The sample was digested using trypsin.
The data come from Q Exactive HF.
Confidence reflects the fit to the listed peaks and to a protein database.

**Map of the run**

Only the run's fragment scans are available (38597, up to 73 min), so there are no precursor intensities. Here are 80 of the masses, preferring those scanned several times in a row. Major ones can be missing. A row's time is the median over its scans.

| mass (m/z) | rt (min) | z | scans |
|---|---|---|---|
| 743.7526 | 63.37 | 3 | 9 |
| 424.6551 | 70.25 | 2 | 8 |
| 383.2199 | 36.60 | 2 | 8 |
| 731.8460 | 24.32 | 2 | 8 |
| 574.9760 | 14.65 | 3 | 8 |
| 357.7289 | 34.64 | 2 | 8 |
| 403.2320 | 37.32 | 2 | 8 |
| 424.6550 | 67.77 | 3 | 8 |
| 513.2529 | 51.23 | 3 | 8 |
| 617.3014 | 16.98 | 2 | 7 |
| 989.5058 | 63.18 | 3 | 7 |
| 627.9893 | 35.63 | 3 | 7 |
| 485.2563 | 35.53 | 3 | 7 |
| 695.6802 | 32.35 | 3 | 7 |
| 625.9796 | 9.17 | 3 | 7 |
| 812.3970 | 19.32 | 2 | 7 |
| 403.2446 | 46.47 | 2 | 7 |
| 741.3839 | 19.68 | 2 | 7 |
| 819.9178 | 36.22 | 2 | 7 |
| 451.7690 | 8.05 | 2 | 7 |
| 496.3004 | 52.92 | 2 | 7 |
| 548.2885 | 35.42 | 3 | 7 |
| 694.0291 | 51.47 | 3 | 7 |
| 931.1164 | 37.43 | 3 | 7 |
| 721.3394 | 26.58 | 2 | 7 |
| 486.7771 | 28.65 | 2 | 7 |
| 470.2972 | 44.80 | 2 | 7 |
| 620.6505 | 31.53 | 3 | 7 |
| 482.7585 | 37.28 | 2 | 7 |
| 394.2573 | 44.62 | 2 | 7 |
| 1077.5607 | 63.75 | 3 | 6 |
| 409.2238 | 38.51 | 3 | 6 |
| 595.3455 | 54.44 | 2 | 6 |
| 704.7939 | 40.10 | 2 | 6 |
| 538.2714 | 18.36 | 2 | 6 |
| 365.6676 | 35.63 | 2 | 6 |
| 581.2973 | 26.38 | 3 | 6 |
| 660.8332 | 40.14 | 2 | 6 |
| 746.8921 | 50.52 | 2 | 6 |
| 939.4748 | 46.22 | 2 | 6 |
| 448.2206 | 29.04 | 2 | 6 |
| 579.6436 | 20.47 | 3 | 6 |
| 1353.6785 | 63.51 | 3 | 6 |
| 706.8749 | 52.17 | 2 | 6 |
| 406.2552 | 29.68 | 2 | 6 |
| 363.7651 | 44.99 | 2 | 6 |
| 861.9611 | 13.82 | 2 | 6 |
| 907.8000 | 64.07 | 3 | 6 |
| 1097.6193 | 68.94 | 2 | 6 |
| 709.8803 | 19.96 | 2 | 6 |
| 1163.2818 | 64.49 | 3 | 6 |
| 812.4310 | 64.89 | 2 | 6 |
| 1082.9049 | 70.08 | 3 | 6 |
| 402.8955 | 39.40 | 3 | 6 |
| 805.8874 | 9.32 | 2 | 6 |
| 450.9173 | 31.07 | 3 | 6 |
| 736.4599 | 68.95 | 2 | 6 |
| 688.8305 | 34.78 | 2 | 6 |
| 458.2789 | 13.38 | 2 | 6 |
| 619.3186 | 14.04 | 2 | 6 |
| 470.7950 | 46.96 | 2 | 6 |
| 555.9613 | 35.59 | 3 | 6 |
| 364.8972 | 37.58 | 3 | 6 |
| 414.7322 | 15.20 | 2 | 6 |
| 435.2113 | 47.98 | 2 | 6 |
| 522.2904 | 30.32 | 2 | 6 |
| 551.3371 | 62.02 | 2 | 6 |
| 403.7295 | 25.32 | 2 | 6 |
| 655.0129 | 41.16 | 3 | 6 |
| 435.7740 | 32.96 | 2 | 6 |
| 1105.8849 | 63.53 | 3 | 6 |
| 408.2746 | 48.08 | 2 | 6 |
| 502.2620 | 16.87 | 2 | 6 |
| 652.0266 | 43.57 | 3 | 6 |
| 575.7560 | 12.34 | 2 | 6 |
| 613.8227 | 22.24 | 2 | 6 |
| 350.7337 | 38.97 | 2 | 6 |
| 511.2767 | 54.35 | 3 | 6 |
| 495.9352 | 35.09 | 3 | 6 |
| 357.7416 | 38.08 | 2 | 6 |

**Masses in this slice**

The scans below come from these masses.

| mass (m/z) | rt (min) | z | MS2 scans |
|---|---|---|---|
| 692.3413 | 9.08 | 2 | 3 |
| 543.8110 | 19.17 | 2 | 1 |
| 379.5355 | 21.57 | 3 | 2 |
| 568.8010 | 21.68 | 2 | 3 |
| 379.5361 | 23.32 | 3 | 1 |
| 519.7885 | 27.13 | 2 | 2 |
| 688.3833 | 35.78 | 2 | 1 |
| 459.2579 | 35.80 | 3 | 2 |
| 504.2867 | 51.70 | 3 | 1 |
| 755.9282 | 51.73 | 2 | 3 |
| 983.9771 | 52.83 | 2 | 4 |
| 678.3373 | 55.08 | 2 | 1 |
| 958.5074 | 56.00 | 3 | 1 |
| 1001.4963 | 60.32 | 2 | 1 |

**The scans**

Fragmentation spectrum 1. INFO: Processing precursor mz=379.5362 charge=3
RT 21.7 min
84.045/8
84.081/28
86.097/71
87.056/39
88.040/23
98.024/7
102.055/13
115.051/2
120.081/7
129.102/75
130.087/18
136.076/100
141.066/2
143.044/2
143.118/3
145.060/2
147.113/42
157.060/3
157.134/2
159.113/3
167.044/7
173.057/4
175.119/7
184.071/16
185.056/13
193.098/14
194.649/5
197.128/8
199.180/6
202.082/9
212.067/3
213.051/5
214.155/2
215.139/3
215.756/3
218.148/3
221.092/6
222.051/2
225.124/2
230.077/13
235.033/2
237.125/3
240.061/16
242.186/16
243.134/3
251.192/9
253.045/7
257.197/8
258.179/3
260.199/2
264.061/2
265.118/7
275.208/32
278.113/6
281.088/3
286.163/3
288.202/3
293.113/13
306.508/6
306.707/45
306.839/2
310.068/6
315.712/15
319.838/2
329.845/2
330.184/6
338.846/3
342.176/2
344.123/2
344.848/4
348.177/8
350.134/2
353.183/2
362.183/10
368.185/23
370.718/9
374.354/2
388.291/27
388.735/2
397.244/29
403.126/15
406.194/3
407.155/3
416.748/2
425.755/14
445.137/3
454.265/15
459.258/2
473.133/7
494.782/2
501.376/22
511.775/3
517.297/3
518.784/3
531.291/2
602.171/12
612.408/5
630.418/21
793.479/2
Ions assigned: 84.045 [imm. E-H2O] | 84.081 [imm. K-NH3] | 86.097 [imm. L/I] | 87.056 [a1] | 88.040 [imm. D] | 102.055 [imm. E] | 115.051 [internal GG] | 129.102 [y1-H2O] | 130.087 [y1-NH3] | 136.076 [imm. Y] | 145.060 [internal DG-CO] | 147.113 [y1] | 173.057 [internal DG] | 193.098 [internal GY-CO] | 194.649 [y3++] | 202.082 [a2] | 212.067 [b2-H2O] | 213.051 [b2-NH3] | 215.139 [internal EI-CO] | 221.092 [internal GY] | 225.124 [internal EI-H2O] | 230.077 [b2] | 242.186 [internal IK] | 243.134 [internal EI] | 251.192 [y4++] | 257.197 [y2-H2O] | 258.179 [y2-NH3] | 265.118 [internal YE-CO] | 275.208 [y2] | 278.113 [internal GGY] | 293.113 [internal YE] | 306.707 [y5-H2O++] | 315.712 [y5++] | 344.123 [b4] | 350.134 [internal GYE] | 388.291 [y3] | 388.735 [y6-NH3++] | 397.244 [y6++] | 406.194 [internal YEI] | 407.155 [internal GGYE] | 416.748 [y7-H2O++] | 425.755 [y7++] | 454.265 [y8++] | 501.376 [y4] | 511.775 [y9++] | 612.408 [y5-H2O] | 630.418 [y5] | 793.479 [y6]
Proposed peptide: NDGGYEIIKK - secure, 99%

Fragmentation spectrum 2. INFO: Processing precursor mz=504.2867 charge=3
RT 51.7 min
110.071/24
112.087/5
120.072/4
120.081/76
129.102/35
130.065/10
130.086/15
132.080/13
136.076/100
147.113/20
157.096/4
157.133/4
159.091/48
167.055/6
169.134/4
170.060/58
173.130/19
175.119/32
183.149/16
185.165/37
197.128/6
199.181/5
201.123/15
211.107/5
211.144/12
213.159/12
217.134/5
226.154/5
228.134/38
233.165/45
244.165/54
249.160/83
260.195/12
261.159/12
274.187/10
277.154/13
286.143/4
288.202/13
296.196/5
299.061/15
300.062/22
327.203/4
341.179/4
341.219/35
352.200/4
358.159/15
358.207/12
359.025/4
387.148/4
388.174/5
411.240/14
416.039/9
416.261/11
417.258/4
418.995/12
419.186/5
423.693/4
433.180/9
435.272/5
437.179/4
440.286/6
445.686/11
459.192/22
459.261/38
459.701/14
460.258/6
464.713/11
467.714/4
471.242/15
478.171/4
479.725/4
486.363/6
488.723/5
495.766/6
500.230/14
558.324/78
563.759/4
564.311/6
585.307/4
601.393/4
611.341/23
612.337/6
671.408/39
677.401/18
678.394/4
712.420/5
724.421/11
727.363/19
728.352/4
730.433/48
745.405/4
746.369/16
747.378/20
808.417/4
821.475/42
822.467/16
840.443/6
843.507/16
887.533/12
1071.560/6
Ions assigned: 129.102 [y1-H2O] | 130.086 [y1-NH3] | 147.113 [y1] | 211.107 [b2-NH3] | 226.154 [y2-H2O] | 228.134 [b2] | 244.165 [y2] | 327.203 [y6-H2O++] | 341.179 [y3-NH3] | 341.219 [b3] | 358.207 [y3] | 387.148 [internal VGDD] | 440.286 [b4] | 459.261 [y4] | 558.324 [y5] | 612.337 [b6] | 671.408 [y6] | 727.363 [b7] | 840.443 [b8] | 1071.560 [y10]
Proposed peptide: VQIVGDDLLVTNPK - secure, 99%

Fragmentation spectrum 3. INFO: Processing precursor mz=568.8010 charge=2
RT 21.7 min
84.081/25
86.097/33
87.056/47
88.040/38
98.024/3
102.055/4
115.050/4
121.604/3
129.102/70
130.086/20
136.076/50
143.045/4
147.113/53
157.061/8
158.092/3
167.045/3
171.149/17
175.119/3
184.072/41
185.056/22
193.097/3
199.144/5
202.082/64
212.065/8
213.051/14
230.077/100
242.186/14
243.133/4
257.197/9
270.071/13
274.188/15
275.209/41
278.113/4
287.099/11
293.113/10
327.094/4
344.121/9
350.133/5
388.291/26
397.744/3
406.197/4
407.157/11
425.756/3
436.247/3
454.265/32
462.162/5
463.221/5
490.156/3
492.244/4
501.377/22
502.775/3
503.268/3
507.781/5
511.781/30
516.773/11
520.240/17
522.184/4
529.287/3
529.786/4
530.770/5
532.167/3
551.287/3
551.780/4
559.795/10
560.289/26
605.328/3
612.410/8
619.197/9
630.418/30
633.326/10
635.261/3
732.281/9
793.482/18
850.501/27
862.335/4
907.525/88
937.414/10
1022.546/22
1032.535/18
Same neutral mass as scan 1, at another charge and at about the same time. The peaks in common include scan 1's y2, y3, y4, y5, y6, y7++, y8++ and y9++.
Ions assigned: 84.081 [imm. K-NH3] | 86.097 [imm. L/I] | 87.056 [a1] | 88.040 [imm. D] | 102.055 [imm. E] | 115.050 [internal GG] | 129.102 [y1-H2O] | 130.086 [y1-NH3] | 136.076 [imm. Y] | 147.113 [y1] | 202.082 [a2] | 212.065 [b2-H2O] | 213.051 [b2-NH3] | 230.077 [b2] | 242.186 [internal IK] | 243.133 [internal EI] | 257.197 [y2-H2O] | 270.071 [b3-NH3] | 275.209 [y2] | 278.113 [internal GGY] | 287.099 [b3] | 293.113 [internal YE] | 327.094 [b4-NH3] | 344.121 [b4] | 350.133 [internal GYE] | 388.291 [y3] | 406.197 [internal YEI] | 407.157 [internal GGYE] | 425.756 [y7++] | 454.265 [y8++] | 463.221 [internal GYEI] | 490.156 [b5-NH3] | 501.377 [y4] | 502.775 [y9-H2O++] | 503.268 [y9-NH3++] | 511.781 [y9++] | 559.795 [p-H2O++] | 560.289 [p-NH3++] | 612.410 [y5-H2O] | 619.197 [b6-NH3] | 630.418 [y5] | 732.281 [b7-NH3] | 793.482 [y6] | 850.501 [y7] | 907.525 [y8] | 1022.546 [y9]
Proposed peptide: NDGGYEIIKK - secure, 99%

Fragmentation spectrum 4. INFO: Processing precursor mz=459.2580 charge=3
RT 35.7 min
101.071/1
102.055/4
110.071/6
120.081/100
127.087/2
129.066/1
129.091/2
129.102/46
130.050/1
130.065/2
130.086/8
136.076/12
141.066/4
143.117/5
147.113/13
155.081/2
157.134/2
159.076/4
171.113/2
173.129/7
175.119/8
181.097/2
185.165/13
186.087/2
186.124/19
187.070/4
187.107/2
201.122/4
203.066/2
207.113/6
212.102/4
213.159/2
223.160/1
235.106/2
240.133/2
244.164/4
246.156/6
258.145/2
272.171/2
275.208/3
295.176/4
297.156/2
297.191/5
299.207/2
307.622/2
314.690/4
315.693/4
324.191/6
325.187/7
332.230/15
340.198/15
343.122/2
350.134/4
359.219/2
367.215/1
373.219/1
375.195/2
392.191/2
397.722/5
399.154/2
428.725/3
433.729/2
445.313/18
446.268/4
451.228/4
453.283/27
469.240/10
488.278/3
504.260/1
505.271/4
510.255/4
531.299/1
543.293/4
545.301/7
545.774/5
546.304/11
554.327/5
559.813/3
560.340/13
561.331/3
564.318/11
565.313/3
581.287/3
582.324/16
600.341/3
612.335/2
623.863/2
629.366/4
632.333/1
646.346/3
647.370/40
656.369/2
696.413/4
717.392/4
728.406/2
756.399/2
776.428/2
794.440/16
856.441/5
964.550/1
Ions assigned: 102.055 [a1] | 120.081 [imm. F] | 127.087 [internal GP-CO] | 129.102 [y1-H2O] | 130.050 [b1] | 130.086 [y1-NH3] | 143.117 [internal GL-CO] | 147.113 [y1] | 155.081 [internal GP] | 171.113 [internal GL] | 186.124 [internal KG] | 203.066 [internal SD] | 207.113 [internal FS-CO] | 212.102 [internal GPG] | 223.160 [y4++] | 235.106 [internal FS] | 240.133 [b2-H2O] | 258.145 [b2] | 275.208 [y2] | 297.156 [b3-H2O] | 299.207 [internal IGK] | 324.191 [y6++] | 325.187 [internal GPGL] | 332.230 [y3] | 340.198 [internal KGPG] | 350.134 [internal FSD] | 397.722 [y7++] | 445.313 [y4] | 451.228 [b5-H2O] | 469.240 [b5] | 531.299 [y10++] | 554.327 [a6] | 559.813 [y11++] | 560.340 [y5] | 564.318 [b6-H2O] | 582.324 [b6] | 623.863 [y12++] | 629.366 [y6-H2O] | 647.370 [y6] | 776.428 [y7-H2O] | 794.440 [y7] | 964.550 [y9]
Proposed peptide: (ac)-SKGPGLFSDIGKK - secure, 99%

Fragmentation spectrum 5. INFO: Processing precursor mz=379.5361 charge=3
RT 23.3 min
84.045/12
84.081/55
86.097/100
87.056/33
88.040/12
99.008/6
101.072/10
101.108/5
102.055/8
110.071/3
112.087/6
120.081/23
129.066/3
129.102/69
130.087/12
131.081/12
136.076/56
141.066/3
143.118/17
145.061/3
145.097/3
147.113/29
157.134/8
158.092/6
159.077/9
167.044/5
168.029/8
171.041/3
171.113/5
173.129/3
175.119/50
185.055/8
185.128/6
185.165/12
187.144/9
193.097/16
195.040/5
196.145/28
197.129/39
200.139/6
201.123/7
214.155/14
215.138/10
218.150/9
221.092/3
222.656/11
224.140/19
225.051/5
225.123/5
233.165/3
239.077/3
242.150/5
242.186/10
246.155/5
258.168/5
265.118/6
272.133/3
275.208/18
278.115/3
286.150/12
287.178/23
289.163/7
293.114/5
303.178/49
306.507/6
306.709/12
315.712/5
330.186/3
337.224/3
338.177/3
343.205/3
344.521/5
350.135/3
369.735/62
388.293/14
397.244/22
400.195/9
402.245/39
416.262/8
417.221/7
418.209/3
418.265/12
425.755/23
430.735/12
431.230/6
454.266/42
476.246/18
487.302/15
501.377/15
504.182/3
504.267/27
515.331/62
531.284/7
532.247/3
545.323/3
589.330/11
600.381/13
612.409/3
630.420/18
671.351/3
The same precursor as scan 1, but 2 min later. Recurring here: that scan's y2, y3, y4, y5, y5++, y6++, y7++ and y8++.
Ions assigned: 84.045 [imm. E-H2O] | 84.081 [imm. K-NH3] | 86.097 [imm. L/I] | 87.056 [a1] | 88.040 [imm. D] | 101.108 [imm. K] | 102.055 [imm. E] | 129.102 [y1-H2O] | 130.087 [y1-NH3] | 136.076 [imm. Y] | 147.113 [y1] | 275.208 [y2] | 278.115 [internal GGY] | 303.178 [y8+++] | 306.709 [y5-H2O++] | 315.712 [y5++] | 350.135 [internal GYE] | 388.293 [y3] | 397.244 [y6++] | 425.755 [y7++] | 454.266 [y8++] | 501.377 [y4] | 612.409 [y5-H2O] | 630.420 [y5]
Proposed peptide: NDGGYEIIKK - secure, 99%

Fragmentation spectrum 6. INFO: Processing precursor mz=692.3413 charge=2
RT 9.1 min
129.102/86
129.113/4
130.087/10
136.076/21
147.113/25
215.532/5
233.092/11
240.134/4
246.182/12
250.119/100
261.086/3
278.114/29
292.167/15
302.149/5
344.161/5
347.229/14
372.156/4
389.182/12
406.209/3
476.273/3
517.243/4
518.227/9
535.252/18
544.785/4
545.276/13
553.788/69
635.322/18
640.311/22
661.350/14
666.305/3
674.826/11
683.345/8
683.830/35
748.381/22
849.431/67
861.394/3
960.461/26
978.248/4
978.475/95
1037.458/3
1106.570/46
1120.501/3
Ions assigned: 129.102 [y1-H2O] | 130.087 [y1-NH3] | 136.076 [imm. Y] | 147.113 [y1] | 246.182 [y2] | 250.119 [a2] | 261.086 [b2-NH3] | 278.114 [b2] | 292.167 [internal YK] | 347.229 [y3] | 389.182 [b3-NH3] | 406.209 [b3] | 476.273 [y4] | 517.243 [b4-H2O] | 518.227 [b4-NH3] | 535.252 [b4] | 544.785 [y10-H2O++] | 545.276 [y10-NH3++] | 553.788 [y10++] | 635.322 [y11++] | 661.350 [y6] | 683.830 [p-NH3++] | 748.381 [y7] | 849.431 [y8] | 960.461 [y9-H2O] | 978.475 [y9] | 1037.458 [b9] | 1106.570 [y10] | 1120.501 [b10-H2O]
Proposed peptide: NYKETSGQETVK - secure, 99%

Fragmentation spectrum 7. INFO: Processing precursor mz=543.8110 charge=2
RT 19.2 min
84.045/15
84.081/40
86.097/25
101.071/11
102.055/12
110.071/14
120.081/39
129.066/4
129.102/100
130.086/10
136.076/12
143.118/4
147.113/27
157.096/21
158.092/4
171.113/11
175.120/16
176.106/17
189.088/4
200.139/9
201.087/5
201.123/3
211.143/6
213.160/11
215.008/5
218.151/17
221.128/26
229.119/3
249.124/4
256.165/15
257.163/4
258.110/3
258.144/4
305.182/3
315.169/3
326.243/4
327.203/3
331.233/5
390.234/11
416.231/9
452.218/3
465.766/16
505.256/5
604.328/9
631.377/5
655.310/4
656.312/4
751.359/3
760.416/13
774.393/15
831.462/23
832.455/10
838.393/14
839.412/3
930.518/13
Ions assigned: 84.045 [imm. E-H2O] | 84.081 [imm. K-NH3] | 86.097 [imm. L/I] | 101.071 [imm. Q] | 102.055 [imm. E] | 129.102 [a2] | 130.086 [y1-NH3] | 143.118 [internal VA-CO] | 147.113 [y1] | 157.096 [b2] | 171.113 [internal VA] | 201.087 [internal AE] | 256.165 [b3] | 327.203 [b4] | 390.234 [y3] | 416.231 [y7++] | 465.766 [y8++] | 631.377 [y5] | 760.416 [y6] | 831.462 [y7] | 930.518 [y8]
Proposed peptide: GVVAEIQKDK - probable, 90%

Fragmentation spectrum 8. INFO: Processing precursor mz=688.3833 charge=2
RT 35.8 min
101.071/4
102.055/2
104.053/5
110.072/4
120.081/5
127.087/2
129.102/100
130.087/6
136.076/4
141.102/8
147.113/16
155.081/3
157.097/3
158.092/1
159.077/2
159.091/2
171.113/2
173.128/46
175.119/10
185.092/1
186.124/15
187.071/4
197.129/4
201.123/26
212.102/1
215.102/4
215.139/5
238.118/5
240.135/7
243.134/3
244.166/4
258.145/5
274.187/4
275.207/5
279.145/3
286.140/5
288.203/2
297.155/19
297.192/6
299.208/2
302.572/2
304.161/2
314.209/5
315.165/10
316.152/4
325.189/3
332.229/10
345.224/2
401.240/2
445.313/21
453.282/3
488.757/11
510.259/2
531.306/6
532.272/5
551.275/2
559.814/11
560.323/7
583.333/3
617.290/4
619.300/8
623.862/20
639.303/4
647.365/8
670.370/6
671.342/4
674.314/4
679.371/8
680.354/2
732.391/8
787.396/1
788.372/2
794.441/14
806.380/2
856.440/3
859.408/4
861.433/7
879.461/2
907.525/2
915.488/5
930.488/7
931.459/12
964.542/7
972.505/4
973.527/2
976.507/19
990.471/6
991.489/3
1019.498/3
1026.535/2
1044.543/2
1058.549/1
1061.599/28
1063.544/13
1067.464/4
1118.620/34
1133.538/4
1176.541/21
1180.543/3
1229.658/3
Same neutral mass as scan 4, in a different charge state and at about the same time. Recurring here: scan 4's y2, y3, y4, y7, y9, y10++, y11++ and y12++.
Ions assigned: 102.055 [a1] | 120.081 [imm. F] | 129.102 [y1-H2O] | 130.087 [y1-NH3] | 147.113 [y1] | 212.102 [internal GPG] | 240.135 [b2-H2O] | 258.145 [b2] | 275.207 [y2] | 286.140 [internal DIG] | 297.155 [b3-H2O] | 299.208 [internal IGK] | 315.165 [b3] | 316.152 [internal SDI] | 325.189 [internal GPGL] | 332.229 [y3] | 445.313 [y4] | 531.306 [y10++] | 559.814 [y11++] | 617.290 [internal PGLFSD] | 623.862 [y12++] | 679.371 [p-H2O++] | 794.441 [y7] | 907.525 [y8] | 931.459 [b9] | 964.542 [y9] | 1026.535 [b10-H2O] | 1044.543 [b10] | 1061.599 [y10] | 1118.620 [y11] | 1229.658 [b12]
Proposed peptide: (ac)-SKGPGLFSDIGKK - secure, 99%

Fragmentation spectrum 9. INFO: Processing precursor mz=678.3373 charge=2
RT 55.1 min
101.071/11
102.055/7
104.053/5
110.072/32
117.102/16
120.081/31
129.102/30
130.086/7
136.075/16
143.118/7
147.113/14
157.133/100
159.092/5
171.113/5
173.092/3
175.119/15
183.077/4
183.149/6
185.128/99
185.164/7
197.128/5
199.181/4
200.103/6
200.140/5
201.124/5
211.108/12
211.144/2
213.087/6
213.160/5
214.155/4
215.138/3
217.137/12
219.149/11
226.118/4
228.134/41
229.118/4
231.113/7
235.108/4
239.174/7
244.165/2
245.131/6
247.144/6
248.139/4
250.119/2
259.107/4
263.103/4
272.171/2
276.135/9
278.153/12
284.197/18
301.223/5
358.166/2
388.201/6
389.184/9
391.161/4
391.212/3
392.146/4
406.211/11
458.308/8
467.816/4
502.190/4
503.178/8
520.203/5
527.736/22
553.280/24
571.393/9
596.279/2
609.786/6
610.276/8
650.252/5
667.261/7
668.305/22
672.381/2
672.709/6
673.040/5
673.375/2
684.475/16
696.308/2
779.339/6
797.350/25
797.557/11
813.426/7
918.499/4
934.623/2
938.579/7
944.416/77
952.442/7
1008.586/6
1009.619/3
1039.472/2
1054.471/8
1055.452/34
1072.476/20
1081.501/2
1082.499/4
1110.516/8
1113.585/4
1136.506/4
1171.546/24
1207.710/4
Ions assigned: 101.071 [imm. Q] | 102.055 [imm. E] | 104.053 [imm. M] | 120.081 [imm. F] | 129.102 [y1-H2O] | 130.086 [y1-NH3] | 147.113 [y1] | 157.133 [a2] | 185.128 [b2] | 185.164 [internal IV-CO] | 200.140 [internal VQ-CO] | 213.160 [internal IV] | 228.134 [internal VQ] | 235.108 [internal DF-CO] | 248.139 [internal QF-CO] | 263.103 [internal DF] | 276.135 [internal QF] | 278.153 [y2] | 284.197 [b3] | 388.201 [y3-H2O] | 389.184 [y3-NH3] | 391.161 [internal DFQ] | 392.146 [internal FED] | 406.211 [y3] | 520.203 [internal QFED] | 527.736 [y8-H2O++] | 553.280 [y4] | 668.305 [y5] | 779.339 [y6-H2O] | 797.350 [y6] | 944.416 [y7] | 1054.471 [y8-H2O] | 1055.452 [y8-NH3] | 1072.476 [y8] | 1171.546 [y9]
Proposed peptide: AIVQFEDFQMK - secure, 99%

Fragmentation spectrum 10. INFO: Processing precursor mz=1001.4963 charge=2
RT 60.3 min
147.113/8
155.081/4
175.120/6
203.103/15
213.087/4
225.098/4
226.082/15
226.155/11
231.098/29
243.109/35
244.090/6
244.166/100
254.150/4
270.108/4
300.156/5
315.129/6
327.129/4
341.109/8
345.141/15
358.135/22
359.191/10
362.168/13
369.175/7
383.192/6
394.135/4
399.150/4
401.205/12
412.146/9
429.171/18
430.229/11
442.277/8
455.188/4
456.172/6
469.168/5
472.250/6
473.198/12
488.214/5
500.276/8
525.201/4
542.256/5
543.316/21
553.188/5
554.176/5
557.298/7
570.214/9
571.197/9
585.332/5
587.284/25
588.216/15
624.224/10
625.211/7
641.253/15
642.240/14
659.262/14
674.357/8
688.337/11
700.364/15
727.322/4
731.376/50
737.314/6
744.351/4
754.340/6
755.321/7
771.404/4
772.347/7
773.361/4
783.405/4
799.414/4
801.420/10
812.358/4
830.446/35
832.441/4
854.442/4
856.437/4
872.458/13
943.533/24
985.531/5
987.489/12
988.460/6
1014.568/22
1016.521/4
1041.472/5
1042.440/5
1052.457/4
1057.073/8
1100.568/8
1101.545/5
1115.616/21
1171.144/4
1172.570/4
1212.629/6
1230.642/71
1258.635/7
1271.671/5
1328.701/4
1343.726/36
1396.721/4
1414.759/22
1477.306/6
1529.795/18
Ions assigned: no ion series assigned
Proposed peptide: not identified

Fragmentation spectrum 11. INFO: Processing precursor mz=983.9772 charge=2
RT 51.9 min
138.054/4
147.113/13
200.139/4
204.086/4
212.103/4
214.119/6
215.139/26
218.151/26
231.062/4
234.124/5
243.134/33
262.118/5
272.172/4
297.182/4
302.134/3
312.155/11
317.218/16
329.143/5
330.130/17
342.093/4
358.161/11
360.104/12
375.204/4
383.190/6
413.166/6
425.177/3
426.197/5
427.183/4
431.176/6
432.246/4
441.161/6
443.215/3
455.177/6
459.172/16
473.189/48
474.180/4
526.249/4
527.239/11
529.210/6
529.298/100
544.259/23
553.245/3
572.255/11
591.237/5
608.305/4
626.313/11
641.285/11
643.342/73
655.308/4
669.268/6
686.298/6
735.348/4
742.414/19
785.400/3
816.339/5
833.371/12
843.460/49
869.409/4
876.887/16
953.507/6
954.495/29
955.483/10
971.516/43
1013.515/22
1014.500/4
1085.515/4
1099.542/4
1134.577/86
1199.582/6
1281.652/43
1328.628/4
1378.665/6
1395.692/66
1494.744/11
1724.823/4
Ions assigned: 147.113 [y1] | 200.139 [y2-H2O] | 212.103 [internal NP] | 214.119 [internal VN] | 215.139 [a2] | 218.151 [y2] | 231.062 [internal DD] | 234.124 [internal NF-CO] | 243.134 [b2] | 262.118 [internal NF] | 312.155 [internal PDV] | 317.218 [y3] | 329.143 [internal DVN] | 330.130 [internal DDV] | 342.093 [internal EDD-H2O] | 358.161 [b3] | 360.104 [internal EDD] | 383.190 [internal PDVA] | 426.197 [internal VNPD] | 432.246 [y4] | 455.177 [b4-H2O] | 459.172 [internal EDDV] | 473.189 [b4] | 529.298 [y5] | 544.259 [a5] | 553.245 [internal NFYQ] | 572.255 [b5] | 626.313 [y6-NH3] | 643.342 [y6] | 669.268 [b6-NH3] | 686.298 [b6] | 742.414 [y7] | 816.339 [b7-NH3] | 833.371 [b7] | 843.460 [y8] | 953.507 [y9-H2O] | 954.495 [y9-NH3] | 971.516 [y9] | 1134.577 [y10] | 1281.652 [y11] | 1378.665 [y12-NH3] | 1395.692 [y12] | 1494.744 [y13] | 1724.823 [y15]
Proposed peptide: LEDDVNFYQTVNPDVAK - secure, 99%

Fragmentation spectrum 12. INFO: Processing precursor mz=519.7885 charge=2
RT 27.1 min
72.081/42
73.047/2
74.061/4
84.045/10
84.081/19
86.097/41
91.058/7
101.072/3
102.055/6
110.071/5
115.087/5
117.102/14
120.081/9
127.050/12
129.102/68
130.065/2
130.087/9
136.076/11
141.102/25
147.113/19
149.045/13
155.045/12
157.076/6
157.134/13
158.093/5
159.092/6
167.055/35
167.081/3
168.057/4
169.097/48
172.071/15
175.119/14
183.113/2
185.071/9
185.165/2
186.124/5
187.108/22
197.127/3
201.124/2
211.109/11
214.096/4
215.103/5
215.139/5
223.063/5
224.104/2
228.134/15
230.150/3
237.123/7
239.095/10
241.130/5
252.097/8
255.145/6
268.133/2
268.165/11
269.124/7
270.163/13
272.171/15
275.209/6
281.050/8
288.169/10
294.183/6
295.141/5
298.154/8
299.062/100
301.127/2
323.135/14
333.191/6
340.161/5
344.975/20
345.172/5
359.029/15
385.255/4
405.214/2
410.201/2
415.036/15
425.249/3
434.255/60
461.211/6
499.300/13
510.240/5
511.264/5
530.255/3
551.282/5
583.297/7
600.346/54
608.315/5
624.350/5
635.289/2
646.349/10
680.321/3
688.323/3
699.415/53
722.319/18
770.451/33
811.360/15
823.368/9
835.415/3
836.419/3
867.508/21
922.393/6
Ions assigned: 72.081 [imm. V] | 74.061 [imm. T] | 86.097 [imm. L/I] | 155.045 [b2-NH3] | 158.093 [y1-NH3] | 172.071 [b2] | 175.119 [y1] | 241.130 [a3] | 252.097 [b3-NH3] | 255.145 [y2-NH3] | 268.165 [internal PAV] | 269.124 [b3] | 272.171 [y2] | 323.135 [b4-NH3] | 340.161 [b4] | 385.255 [y3] | 425.249 [y8-H2O++] | 434.255 [y8++] | 499.300 [y4] | 600.346 [y5] | 699.415 [y6] | 770.451 [y7] | 867.508 [y8]
Proposed peptide: GNPAVTNLPR - secure, 99%

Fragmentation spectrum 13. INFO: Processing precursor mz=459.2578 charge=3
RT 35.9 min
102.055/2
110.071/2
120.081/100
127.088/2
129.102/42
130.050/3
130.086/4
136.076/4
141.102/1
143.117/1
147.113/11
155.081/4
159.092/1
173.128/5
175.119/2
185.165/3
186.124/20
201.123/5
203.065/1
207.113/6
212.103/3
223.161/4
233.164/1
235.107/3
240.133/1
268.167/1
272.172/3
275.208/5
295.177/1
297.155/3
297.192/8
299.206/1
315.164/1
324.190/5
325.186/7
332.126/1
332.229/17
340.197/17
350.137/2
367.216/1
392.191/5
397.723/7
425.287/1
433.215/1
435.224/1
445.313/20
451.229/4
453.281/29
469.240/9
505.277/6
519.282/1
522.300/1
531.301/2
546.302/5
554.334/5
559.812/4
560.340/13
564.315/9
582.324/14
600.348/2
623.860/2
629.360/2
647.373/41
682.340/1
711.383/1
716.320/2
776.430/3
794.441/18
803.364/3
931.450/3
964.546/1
Same neutral mass as scan 8, at another charge and at about the same time. Recurring here: scan 8's y2, y3, y4, y7, y9, y10++, y11++ and y12++.
Ions assigned: 102.055 [a1] | 120.081 [imm. F] | 127.088 [internal GP-CO] | 129.102 [y1-H2O] | 130.050 [b1] | 130.086 [y1-NH3] | 147.113 [y1] | 155.081 [internal GP] | 186.124 [internal KG] | 203.065 [internal SD] | 207.113 [internal FS-CO] | 212.103 [internal GPG] | 223.161 [y4++] | 235.107 [internal FS] | 240.133 [b2-H2O] | 268.167 [internal PGL] | 275.208 [y2] | 297.155 [b3-H2O] | 299.206 [internal IGK] | 315.164 [b3] | 324.190 [y6++] | 325.186 [internal GPGL] | 332.126 [internal FSD-H2O] | 332.229 [y3] | 340.197 [internal KGPG] | 350.137 [internal FSD] | 397.723 [y7++] | 445.313 [y4] | 451.229 [b5-H2O] | 469.240 [b5] | 522.300 [y10-H2O++] | 531.301 [y10++] | 559.812 [y11++] | 560.340 [y5] | 564.315 [b6-H2O] | 582.324 [b6] | 623.860 [y12++] | 629.360 [y6-H2O] | 647.373 [y6] | 711.383 [b7-H2O] | 776.430 [y7-H2O] | 794.441 [y7] | 931.450 [b9] | 964.546 [y9]
Proposed peptide: (ac)-SKGPGLFSDIGKK - secure, 99%

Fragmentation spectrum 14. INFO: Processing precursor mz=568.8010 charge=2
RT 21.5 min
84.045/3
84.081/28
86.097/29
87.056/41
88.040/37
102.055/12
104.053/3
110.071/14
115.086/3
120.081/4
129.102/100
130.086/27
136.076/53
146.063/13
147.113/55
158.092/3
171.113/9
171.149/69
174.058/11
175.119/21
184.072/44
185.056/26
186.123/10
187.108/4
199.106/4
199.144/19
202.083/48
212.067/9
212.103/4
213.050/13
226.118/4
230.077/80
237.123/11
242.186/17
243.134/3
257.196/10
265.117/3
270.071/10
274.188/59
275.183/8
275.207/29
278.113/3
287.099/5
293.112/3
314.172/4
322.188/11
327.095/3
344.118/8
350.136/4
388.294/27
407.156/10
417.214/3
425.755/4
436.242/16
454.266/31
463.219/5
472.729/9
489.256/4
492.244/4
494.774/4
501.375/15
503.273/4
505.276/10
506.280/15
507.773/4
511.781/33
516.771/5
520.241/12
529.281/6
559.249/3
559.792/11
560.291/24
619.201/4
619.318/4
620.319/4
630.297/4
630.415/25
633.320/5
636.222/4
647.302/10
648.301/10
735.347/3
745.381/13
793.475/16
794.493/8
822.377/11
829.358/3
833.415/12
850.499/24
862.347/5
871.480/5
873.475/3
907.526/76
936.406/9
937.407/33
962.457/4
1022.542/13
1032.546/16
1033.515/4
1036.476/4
The same precursor as scan 3 and at about the same time. Recurring here: that scan's y5, y6, y7, y7++, y8, y8++, y9 and y9++.
Ions assigned: 84.045 [imm. E-H2O] | 84.081 [imm. K-NH3] | 86.097 [imm. L/I] | 87.056 [a1] | 88.040 [imm. D] | 102.055 [imm. E] | 129.102 [y1-H2O] | 130.086 [y1-NH3] | 136.076 [imm. Y] | 147.113 [y1] | 202.083 [a2] | 212.067 [b2-H2O] | 213.050 [b2-NH3] | 230.077 [b2] | 242.186 [internal IK] | 243.134 [internal EI] | 257.196 [y2-H2O] | 265.117 [internal YE-CO] | 270.071 [b3-NH3] | 275.207 [y2] | 278.113 [internal GGY] | 287.099 [b3] | 293.112 [internal YE] | 327.095 [b4-NH3] | 344.118 [b4] | 350.136 [internal GYE] | 388.294 [y3] | 407.156 [internal GGYE] | 425.755 [y7++] | 454.266 [y8++] | 463.219 [internal GYEI] | 501.375 [y4] | 503.273 [y9-NH3++] | 511.781 [y9++] | 559.792 [p-H2O++] | 560.291 [p-NH3++] | 619.201 [b6-NH3] | 630.415 [y5] | 636.222 [b6] | 793.475 [y6] | 850.499 [y7] | 907.526 [y8] | 1022.542 [y9]
Proposed peptide: NDGGYEIIKK - secure, 99%

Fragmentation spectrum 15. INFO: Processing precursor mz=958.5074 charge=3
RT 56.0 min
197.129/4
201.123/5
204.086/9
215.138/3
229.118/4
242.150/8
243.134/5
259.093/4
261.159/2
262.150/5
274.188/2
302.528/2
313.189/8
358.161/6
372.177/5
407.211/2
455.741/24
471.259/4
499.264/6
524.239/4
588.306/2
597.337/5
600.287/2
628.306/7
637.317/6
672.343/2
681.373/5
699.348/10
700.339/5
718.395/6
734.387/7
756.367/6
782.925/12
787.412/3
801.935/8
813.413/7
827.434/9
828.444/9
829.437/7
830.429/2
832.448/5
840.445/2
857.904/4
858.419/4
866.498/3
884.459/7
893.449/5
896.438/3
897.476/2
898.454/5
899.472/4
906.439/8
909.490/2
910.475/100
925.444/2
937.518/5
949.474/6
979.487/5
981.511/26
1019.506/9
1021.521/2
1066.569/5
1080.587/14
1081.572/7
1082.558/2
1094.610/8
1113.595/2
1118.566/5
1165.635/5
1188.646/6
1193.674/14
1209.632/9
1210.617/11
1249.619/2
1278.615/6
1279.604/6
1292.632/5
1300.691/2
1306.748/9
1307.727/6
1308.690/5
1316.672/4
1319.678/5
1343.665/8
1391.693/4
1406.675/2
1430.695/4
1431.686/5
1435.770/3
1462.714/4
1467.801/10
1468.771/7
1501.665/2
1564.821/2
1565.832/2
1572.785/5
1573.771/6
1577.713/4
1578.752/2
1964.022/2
Ions assigned: 201.123 [internal EV-CO] | 215.138 [internal IE-CO] | 229.118 [internal EV] | 242.150 [b3] | 243.134 [internal IE] | 259.093 [internal EE] | 274.188 [y2] | 313.189 [b4] | 358.161 [internal EEV] | 372.177 [internal IEE] | 407.211 [y7++] | 455.741 [y8++] | 499.264 [b5] | 588.306 [y5] | 597.337 [b12++] | 628.306 [b6] | 699.348 [b7] | 718.395 [b14++] | 756.367 [b8] | 782.925 [b15++] | 813.413 [y7] | 832.448 [b16++] | 840.445 [y15++] | 884.459 [b9] | 893.449 [y8-NH3] | 910.475 [y8] | 937.518 [b18-H2O++] | 981.511 [b10] | 1080.587 [y10] | 1094.610 [b11] | 1193.674 [b12] | 1209.632 [y11] | 1306.748 [b13] | 1308.690 [y12] | 1435.770 [b14] | 1564.821 [b15] | 1565.832 [b15 iso1]
Proposed peptide: AAVAWEAGKPLVIEEVEVAPPQANEVR via the M+1 peak - probable, 90%

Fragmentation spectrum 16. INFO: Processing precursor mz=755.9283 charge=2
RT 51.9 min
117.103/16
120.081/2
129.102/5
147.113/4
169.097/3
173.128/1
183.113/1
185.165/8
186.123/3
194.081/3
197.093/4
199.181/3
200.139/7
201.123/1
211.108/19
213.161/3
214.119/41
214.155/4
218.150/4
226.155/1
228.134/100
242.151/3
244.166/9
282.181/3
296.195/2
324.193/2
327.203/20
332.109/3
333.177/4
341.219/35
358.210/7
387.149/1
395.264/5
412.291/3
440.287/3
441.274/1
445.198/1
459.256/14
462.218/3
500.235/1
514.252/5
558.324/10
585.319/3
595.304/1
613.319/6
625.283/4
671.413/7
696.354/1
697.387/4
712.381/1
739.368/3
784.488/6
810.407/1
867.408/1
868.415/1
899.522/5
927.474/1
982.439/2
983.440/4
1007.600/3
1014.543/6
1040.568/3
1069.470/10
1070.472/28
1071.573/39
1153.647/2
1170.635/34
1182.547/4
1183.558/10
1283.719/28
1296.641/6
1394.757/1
The same neutral mass as scan 2, at another charge and at about the same time. Shared peaks include scan 2's b4, y1, y2, y3, y4, y5, y6 and y10.
Ions assigned: 129.102 [y1-H2O] | 147.113 [y1] | 173.128 [internal VT-CO] | 183.113 [internal VT-H2O] | 185.165 [internal IV-CO] | 200.139 [a2] | 201.123 [internal VT] | 211.108 [b2-NH3] | 213.161 [internal IV] | 214.155 [internal QI-CO] | 226.155 [y2-H2O] | 228.134 [b2] | 242.151 [internal QI] | 244.166 [y2] | 324.193 [b3-NH3] | 341.219 [b3] | 358.210 [y3] | 387.149 [internal VGDD] | 412.291 [a4] | 440.287 [b4] | 441.274 [internal DLLV] | 459.256 [y4] | 558.324 [y5] | 595.304 [b6-NH3] | 671.413 [y6] | 697.387 [y13-H2O++] | 784.488 [y7] | 899.522 [y8] | 1014.543 [y9] | 1071.573 [y10] | 1153.647 [b11] | 1170.635 [y11] | 1283.719 [y12] | 1394.757 [y13-NH3]
Proposed peptide: VQIVGDDLLVTNPK - secure, 99%

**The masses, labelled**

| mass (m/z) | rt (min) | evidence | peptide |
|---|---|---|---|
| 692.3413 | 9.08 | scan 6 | NYKETSGQETVK |
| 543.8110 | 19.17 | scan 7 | GVVAEIQKDK |
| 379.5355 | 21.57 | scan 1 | NDGGYEIIKK |
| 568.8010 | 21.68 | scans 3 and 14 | NDGGYEIIKK |
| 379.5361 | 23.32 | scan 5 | NDGGYEIIKK |
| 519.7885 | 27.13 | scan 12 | GNPAVTNLPR |
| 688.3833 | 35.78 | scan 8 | (ac)-SKGPGLFSDIGKK |
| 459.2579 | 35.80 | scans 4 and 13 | (ac)-SKGPGLFSDIGKK |
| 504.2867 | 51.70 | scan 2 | VQIVGDDLLVTNPK |
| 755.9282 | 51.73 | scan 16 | VQIVGDDLLVTNPK |
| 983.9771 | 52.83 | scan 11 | LEDDVNFYQTVNPDVAK |
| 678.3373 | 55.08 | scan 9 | AIVQFEDFQMK |
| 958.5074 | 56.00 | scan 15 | AAVAWEAGKPLVIEEVEVAPPQANEVR via the M+1 peak |
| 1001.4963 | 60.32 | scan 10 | unknown |